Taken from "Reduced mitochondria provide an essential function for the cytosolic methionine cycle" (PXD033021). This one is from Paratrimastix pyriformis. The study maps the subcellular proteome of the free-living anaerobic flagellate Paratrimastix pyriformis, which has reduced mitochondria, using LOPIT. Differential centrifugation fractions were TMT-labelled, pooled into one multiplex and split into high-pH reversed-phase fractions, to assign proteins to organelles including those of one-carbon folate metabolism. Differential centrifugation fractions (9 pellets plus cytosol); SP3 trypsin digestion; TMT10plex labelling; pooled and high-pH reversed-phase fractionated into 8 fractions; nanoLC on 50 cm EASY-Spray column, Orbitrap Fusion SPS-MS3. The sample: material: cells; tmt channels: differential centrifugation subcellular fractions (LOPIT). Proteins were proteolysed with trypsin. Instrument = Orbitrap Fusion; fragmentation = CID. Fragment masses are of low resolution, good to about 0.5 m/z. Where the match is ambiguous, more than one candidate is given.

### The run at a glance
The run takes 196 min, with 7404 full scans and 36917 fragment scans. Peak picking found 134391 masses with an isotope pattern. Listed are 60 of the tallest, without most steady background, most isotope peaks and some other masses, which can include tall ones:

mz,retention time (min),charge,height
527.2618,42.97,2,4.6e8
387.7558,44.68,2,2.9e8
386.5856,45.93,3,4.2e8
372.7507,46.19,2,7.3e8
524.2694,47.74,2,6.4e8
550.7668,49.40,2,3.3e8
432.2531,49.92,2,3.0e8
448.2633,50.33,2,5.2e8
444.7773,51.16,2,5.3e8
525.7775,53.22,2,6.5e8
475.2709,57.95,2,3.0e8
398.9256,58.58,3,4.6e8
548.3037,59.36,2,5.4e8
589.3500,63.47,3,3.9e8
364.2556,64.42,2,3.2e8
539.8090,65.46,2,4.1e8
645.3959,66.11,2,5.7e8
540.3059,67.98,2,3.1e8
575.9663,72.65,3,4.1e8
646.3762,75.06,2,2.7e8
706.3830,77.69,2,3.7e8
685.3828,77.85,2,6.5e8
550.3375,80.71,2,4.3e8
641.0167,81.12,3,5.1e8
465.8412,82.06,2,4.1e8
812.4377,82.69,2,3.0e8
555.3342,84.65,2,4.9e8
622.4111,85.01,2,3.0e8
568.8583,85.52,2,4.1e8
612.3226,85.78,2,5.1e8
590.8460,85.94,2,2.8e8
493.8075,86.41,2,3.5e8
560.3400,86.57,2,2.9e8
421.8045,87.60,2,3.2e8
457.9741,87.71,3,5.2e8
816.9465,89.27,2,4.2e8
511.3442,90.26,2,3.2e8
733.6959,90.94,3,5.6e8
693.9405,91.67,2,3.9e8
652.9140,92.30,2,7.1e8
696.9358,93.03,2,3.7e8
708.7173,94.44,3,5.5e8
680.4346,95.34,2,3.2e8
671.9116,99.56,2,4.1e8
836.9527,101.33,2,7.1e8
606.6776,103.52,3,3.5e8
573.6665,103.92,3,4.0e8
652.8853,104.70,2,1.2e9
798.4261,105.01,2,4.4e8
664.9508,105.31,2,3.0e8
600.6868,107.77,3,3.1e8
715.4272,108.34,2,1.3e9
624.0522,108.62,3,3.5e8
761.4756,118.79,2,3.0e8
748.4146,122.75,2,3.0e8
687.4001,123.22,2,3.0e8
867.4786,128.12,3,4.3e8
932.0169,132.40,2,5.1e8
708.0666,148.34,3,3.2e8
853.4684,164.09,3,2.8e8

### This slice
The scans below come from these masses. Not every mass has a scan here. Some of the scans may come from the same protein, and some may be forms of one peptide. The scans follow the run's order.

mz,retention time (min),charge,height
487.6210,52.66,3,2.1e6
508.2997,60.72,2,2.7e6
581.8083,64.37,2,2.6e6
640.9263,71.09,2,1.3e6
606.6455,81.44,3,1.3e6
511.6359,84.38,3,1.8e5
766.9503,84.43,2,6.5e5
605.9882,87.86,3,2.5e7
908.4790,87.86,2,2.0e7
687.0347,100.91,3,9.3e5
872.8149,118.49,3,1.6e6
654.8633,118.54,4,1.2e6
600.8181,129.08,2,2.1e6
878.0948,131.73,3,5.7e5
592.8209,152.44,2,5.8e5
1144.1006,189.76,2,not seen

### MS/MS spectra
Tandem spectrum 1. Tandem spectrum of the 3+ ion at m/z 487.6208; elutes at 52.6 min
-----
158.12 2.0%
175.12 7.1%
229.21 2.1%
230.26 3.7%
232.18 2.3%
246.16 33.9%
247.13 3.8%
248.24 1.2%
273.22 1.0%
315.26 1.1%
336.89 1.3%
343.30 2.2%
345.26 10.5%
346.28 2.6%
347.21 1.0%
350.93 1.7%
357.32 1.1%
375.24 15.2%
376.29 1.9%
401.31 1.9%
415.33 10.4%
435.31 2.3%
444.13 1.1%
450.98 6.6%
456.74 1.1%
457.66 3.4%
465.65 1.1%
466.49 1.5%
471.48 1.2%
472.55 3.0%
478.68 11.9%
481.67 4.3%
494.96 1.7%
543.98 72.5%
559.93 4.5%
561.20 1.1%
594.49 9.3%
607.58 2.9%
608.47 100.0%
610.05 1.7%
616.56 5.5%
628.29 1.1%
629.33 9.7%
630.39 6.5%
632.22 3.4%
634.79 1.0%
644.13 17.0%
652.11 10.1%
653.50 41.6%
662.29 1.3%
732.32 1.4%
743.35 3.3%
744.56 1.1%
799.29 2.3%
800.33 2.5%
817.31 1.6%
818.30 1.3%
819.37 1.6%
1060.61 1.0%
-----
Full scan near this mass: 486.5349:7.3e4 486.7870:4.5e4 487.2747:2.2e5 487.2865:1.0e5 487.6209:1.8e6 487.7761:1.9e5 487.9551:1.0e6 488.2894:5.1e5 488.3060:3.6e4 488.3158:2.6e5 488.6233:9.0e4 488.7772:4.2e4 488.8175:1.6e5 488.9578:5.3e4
Interpretation: unknown

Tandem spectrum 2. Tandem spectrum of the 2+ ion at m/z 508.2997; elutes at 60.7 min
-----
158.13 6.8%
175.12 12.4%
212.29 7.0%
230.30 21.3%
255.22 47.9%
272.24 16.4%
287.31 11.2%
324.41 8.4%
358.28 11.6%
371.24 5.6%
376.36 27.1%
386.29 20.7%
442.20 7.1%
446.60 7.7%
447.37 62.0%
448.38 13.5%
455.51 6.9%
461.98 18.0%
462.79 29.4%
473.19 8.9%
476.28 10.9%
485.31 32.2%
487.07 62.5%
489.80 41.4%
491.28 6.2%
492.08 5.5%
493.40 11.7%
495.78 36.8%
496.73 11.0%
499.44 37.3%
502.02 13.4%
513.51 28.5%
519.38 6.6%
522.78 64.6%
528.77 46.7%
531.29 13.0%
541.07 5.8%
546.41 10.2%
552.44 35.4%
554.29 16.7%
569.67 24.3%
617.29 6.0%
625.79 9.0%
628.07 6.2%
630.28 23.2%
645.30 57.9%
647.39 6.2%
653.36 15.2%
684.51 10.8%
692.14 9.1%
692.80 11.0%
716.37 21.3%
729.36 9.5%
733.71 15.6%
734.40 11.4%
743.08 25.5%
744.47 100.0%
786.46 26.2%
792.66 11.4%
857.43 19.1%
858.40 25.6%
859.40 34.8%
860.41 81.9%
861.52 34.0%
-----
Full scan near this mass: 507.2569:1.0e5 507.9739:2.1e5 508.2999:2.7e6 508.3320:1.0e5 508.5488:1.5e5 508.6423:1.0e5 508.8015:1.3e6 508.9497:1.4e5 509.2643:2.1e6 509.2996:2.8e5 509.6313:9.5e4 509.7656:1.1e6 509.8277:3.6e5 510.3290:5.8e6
Interpretation: [TMT6plex]-GVVC[Carbamidomethyl]VPR - almost certain, 99%
Fragment annotation: {"y1-NH3": 158.13, "y1": 175.12, "y2": 272.24, "b1": 287.31, "a2": 358.28, "y3": 371.24, "b2": 386.29, "b3": 485.31, "precursor-H2O++": 499.44, "y4": 531.29, "a4": 617.29, "y5": 630.28, "b4": 645.30, "y6": 729.36, "b5": 744.47}

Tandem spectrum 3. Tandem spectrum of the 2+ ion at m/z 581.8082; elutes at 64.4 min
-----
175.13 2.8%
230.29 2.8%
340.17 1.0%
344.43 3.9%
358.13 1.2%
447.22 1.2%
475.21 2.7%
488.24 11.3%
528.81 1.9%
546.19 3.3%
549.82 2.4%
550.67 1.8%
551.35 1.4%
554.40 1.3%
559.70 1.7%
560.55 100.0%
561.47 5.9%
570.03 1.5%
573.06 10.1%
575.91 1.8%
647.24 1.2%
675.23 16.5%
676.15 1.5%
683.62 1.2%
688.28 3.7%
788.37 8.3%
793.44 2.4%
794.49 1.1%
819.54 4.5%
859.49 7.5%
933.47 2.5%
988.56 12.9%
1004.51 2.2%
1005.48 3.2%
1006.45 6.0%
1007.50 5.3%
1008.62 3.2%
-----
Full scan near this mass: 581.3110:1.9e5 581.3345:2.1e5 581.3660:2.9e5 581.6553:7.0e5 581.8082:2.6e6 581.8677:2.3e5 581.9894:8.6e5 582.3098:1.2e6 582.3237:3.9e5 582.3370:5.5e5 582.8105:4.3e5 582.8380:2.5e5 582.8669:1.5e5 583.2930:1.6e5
Interpretation: [TMT6plex]-NMAELAER - almost certain, 99%
Fragment annotation: {"y1": 175.13, "b2": 475.21, "y4": 488.24, "b3": 546.19, "precursor-H2O++": 573.06, "b4": 675.23, "b4 isotope": 676.15, "y6": 688.28, "b5": 788.37, "y7": 819.54, "b6": 859.49, "b7": 988.56}

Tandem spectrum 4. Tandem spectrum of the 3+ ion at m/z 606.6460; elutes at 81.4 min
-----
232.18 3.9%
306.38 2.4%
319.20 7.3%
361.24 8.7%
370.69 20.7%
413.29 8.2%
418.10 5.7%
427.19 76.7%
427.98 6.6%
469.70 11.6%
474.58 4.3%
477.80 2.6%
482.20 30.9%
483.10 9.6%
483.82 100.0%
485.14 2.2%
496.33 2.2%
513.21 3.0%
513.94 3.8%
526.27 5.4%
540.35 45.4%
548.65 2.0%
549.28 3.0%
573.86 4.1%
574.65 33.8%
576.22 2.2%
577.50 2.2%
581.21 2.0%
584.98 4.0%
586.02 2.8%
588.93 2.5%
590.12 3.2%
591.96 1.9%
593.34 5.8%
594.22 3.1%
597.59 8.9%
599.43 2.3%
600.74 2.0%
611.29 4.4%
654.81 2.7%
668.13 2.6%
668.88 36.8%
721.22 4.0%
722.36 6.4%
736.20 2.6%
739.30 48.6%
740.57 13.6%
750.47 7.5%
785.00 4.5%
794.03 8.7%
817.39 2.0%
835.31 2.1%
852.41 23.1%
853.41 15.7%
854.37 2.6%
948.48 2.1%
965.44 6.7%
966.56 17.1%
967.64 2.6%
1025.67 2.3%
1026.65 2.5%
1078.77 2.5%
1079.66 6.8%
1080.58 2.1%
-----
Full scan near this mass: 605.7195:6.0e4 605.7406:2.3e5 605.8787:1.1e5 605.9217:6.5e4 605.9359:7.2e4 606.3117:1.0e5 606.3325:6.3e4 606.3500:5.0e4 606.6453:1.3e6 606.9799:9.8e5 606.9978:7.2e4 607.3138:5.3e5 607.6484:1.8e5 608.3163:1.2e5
Interpretation: [TMT6plex]-EHDELLLQEYSGR - almost certain, 99%
Fragment annotation: {"y2": 232.18, "y3": 319.20, "y6-H2O++": 361.24, "y7++ or b5++": 427.19, "y4": 482.20, "y4 isotope": 483.10, "b2": 496.33, "b9++": 668.88, "y6": 739.30, "b10++": 750.47, "b11++": 794.03, "y7": 852.41, "y8": 965.44, "b6": 966.56, "b6 isotope": 967.64, "b7": 1079.66, "b7 isotope": 1080.58}

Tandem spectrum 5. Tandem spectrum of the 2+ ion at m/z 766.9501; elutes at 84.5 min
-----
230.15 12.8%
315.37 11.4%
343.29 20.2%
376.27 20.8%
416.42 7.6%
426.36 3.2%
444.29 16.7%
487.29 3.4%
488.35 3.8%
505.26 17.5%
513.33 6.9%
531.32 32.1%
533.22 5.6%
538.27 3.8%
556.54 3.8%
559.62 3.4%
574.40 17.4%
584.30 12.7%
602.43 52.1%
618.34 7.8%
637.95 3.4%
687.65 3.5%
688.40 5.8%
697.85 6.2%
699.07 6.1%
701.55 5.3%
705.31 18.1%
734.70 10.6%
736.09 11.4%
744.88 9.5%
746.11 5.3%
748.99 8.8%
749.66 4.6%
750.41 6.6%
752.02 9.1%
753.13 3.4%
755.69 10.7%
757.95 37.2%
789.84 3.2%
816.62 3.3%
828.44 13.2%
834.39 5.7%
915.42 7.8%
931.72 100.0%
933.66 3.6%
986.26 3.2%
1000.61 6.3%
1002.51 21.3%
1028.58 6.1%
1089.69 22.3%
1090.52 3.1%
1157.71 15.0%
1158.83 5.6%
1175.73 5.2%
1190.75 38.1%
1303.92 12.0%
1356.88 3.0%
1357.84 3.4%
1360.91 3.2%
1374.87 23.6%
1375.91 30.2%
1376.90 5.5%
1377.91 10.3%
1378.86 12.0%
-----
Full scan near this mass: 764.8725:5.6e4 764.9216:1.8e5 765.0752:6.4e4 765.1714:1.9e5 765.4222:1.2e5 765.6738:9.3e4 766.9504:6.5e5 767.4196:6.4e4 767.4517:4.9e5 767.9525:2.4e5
Interpretation: [TMT6plex]-LTSAPESIEK[TMT6plex] - almost certain, 99%
Fragment annotation: {"a1": 315.37, "b1": 343.29, "y1": 376.27, "a2": 416.42, "b2-H2O": 426.36, "b2": 444.29, "y2-H2O": 487.29, "y2-NH3": 488.35, "y2": 505.26, "b3-H2O": 513.33, "b3": 531.32, "a4": 574.40, "b4-H2O": 584.30, "b4": 602.43, "y3": 618.34, "y4-NH3": 688.40, "y4": 705.31, "precursor-H2O++": 757.95, "b6": 828.44, "y5": 834.39, "b7": 915.42, "y6": 931.72, "a8": 1000.61, "y7": 1002.51, "b8": 1028.58, "y8": 1089.69, "y8 isotope": 1090.52, "b9": 1157.71, "b9 isotope": 1158.83, "y9": 1190.75}

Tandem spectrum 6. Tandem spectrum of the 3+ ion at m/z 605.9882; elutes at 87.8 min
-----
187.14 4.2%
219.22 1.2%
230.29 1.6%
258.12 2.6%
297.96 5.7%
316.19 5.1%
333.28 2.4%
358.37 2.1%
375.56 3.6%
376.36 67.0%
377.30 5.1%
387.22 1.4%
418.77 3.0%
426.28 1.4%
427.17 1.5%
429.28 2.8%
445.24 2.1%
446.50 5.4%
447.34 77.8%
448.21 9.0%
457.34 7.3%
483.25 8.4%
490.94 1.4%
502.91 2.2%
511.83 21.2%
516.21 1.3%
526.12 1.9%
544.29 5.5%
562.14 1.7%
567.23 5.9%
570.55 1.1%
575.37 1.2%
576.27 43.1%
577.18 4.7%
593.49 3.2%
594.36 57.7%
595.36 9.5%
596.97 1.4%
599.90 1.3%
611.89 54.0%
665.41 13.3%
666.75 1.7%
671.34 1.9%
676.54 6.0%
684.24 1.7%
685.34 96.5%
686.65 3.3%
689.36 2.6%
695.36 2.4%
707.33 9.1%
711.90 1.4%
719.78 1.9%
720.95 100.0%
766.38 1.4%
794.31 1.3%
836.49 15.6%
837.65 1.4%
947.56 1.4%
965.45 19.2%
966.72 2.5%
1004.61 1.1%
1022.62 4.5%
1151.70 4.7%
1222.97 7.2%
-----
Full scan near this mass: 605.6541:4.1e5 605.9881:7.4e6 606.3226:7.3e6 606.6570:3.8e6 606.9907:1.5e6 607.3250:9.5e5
Interpretation: [TMT6plex]-QVSYEEGEAFAK[TMT6plex] - almost certain, 99%
Fragment annotation: {"y3++": 297.96, "y4++": 333.28, "y1": 376.36, "y1 isotope": 377.30, "b5++": 418.77, "y2": 447.34, "y2 isotope": 448.21, "b2": 457.34, "b6++": 483.25, "b7-H2O++": 502.91, "b7++": 511.83, "b3": 544.29, "b8-H2O++": 567.23, "b8++": 576.27, "y3": 594.36, "y3 isotope": 595.36, "b9++": 611.89, "y4": 665.41, "b10-H2O++": 676.54, "b10++": 685.34, "b4-H2O": 689.36, "b4": 707.33, "b11++": 720.95, "b5": 836.49, "b5 isotope": 837.65, "b6": 965.45, "b7": 1022.62, "b8": 1151.70}

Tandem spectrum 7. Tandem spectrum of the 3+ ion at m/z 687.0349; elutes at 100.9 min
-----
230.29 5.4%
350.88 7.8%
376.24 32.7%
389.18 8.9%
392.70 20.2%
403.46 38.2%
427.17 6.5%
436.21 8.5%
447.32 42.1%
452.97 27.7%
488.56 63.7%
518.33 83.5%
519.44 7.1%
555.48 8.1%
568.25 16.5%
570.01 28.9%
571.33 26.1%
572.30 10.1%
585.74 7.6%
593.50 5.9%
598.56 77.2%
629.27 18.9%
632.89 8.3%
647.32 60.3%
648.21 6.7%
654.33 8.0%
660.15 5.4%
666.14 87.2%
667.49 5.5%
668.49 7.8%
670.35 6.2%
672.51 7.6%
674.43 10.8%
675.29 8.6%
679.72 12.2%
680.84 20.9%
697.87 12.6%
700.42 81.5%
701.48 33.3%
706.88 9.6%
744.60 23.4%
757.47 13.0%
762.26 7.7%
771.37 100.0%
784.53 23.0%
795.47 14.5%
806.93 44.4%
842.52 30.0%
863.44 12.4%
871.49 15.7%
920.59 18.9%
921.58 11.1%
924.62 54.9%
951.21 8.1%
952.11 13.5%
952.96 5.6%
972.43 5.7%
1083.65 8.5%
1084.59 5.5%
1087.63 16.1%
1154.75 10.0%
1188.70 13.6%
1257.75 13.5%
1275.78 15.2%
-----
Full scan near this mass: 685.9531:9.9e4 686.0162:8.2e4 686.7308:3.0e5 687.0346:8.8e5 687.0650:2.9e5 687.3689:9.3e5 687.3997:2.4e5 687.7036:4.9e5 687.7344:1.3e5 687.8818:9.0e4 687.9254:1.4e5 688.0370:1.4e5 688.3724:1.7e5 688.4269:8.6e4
Interpretation: [TMT6plex]-GFTFIEYTSHEAAK[TMT6plex] - almost certain, 99%
Fragment annotation: {"y1": 376.24, "y5++": 392.70, "y6++": 436.21, "y2": 447.32, "y3": 518.33, "y3 isotope": 519.44, "y8++": 568.25, "b9-H2O++ or y4-H2O": 629.27, "y9++": 632.89, "y4": 647.32, "y4 isotope": 648.21, "a4": 654.33, "b10-H2O++": 697.87, "b10++": 706.88, "b11++": 771.37, "y5": 784.53, "b5": 795.47, "b12++": 806.93, "b13++": 842.52, "y6": 871.49, "b6": 924.62, "y7": 972.43, "b7": 1087.63, "b8": 1188.70, "b9": 1275.78}

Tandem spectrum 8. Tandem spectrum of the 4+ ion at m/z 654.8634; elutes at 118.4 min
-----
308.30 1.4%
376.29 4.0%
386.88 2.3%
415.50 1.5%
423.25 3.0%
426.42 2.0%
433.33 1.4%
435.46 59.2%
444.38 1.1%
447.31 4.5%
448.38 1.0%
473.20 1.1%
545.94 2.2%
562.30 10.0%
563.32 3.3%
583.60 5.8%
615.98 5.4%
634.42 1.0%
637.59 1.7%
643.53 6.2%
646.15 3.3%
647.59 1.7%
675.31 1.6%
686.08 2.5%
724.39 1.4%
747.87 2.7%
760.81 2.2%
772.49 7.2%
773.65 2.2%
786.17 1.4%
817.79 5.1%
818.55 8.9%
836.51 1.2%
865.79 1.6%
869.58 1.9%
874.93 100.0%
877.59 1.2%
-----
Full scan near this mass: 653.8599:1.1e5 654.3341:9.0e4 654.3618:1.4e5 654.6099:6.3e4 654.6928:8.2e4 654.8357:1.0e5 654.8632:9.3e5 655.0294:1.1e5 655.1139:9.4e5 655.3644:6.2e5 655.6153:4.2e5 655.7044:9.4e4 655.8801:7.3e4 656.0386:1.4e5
Interpretation: [TMT6plex]-DITPEELAAHEAQLPPIDAK[TMT6plex] - highly likely, 90%
Fragment annotation: {"y1": 376.29, "y5++": 386.88, "y6++": 435.46, "y2": 447.31, "y2 isotope": 448.38, "y3": 562.30, "y3 isotope": 563.32, "y5": 772.49, "y5 isotope": 773.65, "b14++": 874.93}

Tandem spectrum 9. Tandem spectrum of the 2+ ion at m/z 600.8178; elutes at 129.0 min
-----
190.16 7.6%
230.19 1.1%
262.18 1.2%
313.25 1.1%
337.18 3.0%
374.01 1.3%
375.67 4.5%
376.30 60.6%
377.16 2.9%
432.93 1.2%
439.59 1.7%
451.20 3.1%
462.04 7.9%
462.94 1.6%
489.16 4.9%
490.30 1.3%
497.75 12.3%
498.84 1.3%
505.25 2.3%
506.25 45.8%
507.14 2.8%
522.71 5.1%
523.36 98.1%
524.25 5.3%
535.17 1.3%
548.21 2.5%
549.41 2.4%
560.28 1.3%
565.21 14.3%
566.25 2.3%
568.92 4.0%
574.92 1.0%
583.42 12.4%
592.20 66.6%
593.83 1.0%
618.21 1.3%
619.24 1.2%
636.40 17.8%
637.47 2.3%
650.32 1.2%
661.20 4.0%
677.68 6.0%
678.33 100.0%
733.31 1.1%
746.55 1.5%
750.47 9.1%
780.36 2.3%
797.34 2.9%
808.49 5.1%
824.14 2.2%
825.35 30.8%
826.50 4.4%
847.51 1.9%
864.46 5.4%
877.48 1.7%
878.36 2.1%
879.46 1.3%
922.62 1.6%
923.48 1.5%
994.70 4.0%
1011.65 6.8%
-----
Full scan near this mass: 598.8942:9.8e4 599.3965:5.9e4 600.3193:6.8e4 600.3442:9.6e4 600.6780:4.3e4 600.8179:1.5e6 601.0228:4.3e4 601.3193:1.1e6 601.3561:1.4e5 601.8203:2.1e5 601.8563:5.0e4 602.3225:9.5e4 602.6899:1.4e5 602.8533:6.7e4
Interpretation: [Acetyl]-M[Oxidation]FNNLFK[TMT6plex] - almost certain, 99%
Fragment annotation: {"b1": 190.16, "b2": 337.18, "y4++": 375.67, "y1": 376.30, "y1 isotope": 377.16, "b3": 451.20, "y2-H2O": 505.25, "y6++": 506.25, "y2": 523.36, "y2 isotope": 524.25, "b4-NH3": 548.21, "b4": 565.21, "b4 isotope": 566.25, "precursor-H2O++": 592.20, "y3": 636.40, "y3 isotope": 637.47, "b5-NH3": 661.20, "b5": 678.33, "y4": 750.47, "a6": 797.34, "b6-NH3": 808.49, "b6": 825.35, "b6 isotope": 826.50, "y5": 864.46, "y6": 1011.65}

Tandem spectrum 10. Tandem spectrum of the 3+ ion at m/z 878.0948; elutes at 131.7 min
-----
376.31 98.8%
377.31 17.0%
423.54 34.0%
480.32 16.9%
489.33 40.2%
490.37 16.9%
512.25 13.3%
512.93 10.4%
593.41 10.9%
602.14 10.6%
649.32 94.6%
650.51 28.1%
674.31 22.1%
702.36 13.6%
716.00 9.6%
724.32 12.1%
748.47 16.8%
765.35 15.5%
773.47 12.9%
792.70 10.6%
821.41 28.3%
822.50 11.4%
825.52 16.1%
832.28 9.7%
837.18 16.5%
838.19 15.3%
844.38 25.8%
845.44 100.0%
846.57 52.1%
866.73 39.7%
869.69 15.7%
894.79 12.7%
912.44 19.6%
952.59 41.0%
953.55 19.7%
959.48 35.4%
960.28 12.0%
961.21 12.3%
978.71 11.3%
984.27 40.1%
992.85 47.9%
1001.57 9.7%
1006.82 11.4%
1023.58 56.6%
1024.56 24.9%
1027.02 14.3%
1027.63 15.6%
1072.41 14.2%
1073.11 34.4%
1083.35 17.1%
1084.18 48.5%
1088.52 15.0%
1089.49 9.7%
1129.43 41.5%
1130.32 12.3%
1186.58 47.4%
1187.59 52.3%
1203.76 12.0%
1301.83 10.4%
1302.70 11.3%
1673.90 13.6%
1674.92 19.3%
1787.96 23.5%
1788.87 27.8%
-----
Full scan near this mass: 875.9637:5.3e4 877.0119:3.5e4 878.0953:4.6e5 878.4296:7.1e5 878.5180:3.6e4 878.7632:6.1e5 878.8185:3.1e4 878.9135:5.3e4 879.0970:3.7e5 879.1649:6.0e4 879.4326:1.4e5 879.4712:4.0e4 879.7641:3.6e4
Interpretation: [TMT6plex]-ESDIFMAYDQDENPVC[Carbamidomethyl]IK[TMT6plex] - almost certain, 99%
Fragment annotation: {"y1": 376.31, "y1 isotope": 377.31, "y5++": 423.54, "y6++": 480.32, "y2": 489.33, "y2 isotope": 490.37, "y3": 649.32, "y3 isotope": 650.51, "b4": 674.31, "y10++": 724.32, "y4": 748.47, "b5": 821.41, "b5 isotope": 822.50, "b12++": 837.18, "y5": 845.44, "y5 isotope": 846.57, "b13++": 894.79, "b6": 952.59, "b6 isotope": 953.55, "y6": 959.48, "b15++": 992.85, "b7": 1023.58, "b7 isotope": 1024.56, "y15-H2O++": 1027.63, "b16++": 1072.41, "y7": 1088.52, "y7 isotope": 1089.49, "b17++": 1129.43, "b8": 1186.58, "y8": 1203.76, "b12": 1673.90}

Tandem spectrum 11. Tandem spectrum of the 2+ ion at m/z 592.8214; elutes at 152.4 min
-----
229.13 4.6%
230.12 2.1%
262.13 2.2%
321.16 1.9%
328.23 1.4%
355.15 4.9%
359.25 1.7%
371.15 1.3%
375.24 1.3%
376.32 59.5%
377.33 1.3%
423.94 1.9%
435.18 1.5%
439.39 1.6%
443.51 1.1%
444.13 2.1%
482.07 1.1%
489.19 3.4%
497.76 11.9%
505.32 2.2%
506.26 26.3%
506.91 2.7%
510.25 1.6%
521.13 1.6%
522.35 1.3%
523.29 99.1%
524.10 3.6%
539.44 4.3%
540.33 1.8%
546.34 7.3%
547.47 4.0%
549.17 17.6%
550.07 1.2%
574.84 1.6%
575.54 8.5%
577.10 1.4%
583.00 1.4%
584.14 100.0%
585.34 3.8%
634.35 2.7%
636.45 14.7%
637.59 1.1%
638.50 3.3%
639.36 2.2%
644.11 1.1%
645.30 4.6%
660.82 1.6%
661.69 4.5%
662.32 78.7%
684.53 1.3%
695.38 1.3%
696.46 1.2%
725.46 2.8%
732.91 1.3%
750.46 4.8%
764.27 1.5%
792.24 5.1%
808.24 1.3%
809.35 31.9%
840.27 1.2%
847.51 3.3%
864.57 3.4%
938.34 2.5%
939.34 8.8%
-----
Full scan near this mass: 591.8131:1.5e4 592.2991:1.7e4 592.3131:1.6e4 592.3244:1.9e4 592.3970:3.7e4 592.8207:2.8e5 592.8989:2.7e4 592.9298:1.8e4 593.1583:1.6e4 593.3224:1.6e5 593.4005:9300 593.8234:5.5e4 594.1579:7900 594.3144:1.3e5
Against scan 9, the neutral mass is about 15.99 Da lighter. The peaks in common include scan 9's y1, y2, y3, y4 and y5. Shifted by that mass: that scan's b4 to 549.17, b5 to 662.32, b6 to 809.35.
Interpretation: [Acetyl]-MFNNLFK[TMT6plex] - almost certain, 99%
Fragment annotation: {"y1": 376.32, "y1 isotope": 377.33, "y2-H2O": 505.32, "y6++ or y2-NH3": 506.26, "y2": 523.29, "y2 isotope": 524.10, "b4": 549.17, "b4 isotope": 550.07, "precursor-H2O++": 584.14, "a5": 634.35, "y3": 636.45, "y3 isotope": 637.59, "b5-NH3": 645.30, "b5": 662.32, "y4": 750.46, "b6": 809.35, "y5-NH3": 847.51, "y5": 864.57}

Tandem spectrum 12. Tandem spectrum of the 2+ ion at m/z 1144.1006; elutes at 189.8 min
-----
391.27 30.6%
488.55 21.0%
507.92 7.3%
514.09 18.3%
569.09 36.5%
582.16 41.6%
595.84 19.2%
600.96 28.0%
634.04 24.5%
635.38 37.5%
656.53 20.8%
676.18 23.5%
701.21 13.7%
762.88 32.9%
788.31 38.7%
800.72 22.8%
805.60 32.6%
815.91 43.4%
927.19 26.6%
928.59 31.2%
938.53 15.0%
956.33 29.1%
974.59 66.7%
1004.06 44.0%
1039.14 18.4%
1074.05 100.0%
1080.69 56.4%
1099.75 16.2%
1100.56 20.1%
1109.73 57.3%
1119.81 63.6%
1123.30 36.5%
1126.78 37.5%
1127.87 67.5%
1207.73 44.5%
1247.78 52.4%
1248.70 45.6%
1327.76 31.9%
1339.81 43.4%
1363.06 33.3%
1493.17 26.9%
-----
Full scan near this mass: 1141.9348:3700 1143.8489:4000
Interpretation: no reliable match

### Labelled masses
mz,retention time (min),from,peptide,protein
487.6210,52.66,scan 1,unknown,-
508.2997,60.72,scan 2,[TMT6plex]-GVVC[Carbamidomethyl]VPR,UTP--glucose-1-phosphate uridylyltransferase (A0ABQ8UMH6)
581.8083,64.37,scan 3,[TMT6plex]-NMAELAER,UTP--glucose-1-phosphate uridylyltransferase (A0ABQ8UMH6)
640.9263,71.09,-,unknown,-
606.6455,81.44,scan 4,[TMT6plex]-EHDELLLQEYSGR,non-specific serine/threonine protein kinase (A0ABQ8UMF5)
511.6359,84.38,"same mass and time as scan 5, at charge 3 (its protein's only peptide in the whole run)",[TMT6plex]-LTSAPESIEK[TMT6plex],GTPase Rab7 (A0ABQ8UBC3) (rests on one peptide)
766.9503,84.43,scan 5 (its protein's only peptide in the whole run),[TMT6plex]-LTSAPESIEK[TMT6plex],GTPase Rab7 (A0ABQ8UBC3) (rests on one peptide)
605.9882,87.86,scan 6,[TMT6plex]-QVSYEEGEAFAK[TMT6plex],Ras-related protein Rab-2B (A0ABQ8UGR3)
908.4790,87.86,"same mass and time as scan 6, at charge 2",[TMT6plex]-QVSYEEGEAFAK[TMT6plex],Ras-related protein Rab-2B (A0ABQ8UGR3)
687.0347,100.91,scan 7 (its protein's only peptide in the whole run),[TMT6plex]-GFTFIEYTSHEAAK[TMT6plex],Heterogeneous nuclear ribonucleoprotein Q (A0ABQ8UK91) (rests on one peptide)
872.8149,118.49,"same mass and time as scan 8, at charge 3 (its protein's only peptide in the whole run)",[TMT6plex]-DITPEELAAHEAQLPPIDAK[TMT6plex],Galactokinase (A0ABQ8UHN6) (rests on one peptide)
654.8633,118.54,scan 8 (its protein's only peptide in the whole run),[TMT6plex]-DITPEELAAHEAQLPPIDAK[TMT6plex],Galactokinase (A0ABQ8UHN6) (rests on one peptide)
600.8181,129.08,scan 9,[Acetyl]-M[Oxidation]FNNLFK[TMT6plex],Ras-related protein Rab-2B (A0ABQ8UGR3)
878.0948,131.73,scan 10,[TMT6plex]-ESDIFMAYDQDENPVC[Carbamidomethyl]IK[TMT6plex],non-specific serine/threonine protein kinase (A0ABQ8UMF5)
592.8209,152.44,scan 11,[Acetyl]-MFNNLFK[TMT6plex],Ras-related protein Rab-2B (A0ABQ8UGR3)
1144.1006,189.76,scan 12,unknown,-

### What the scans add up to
- Scans 2 and 3: 2 peptides of UTP--glucose-1-phosphate uridylyltransferase (PAPYR_4416, A0ABQ8UMH6). These scans cover residues 341-347 and 843-850 of its 969 residues.
- Scans 4 and 10: 2 peptides of non-specific serine/threonine protein kinase (PAPYR_3379, A0ABQ8UMF5). These scans cover residues 104-121 and 308-320 of its 520 residues.
- Scans 6, 9 and 11: 2 peptides of Ras-related protein Rab-2B (PAPYR_5833, A0ABQ8UGR3). These scans cover residues 1-7 and 126-137 of its 202 residues.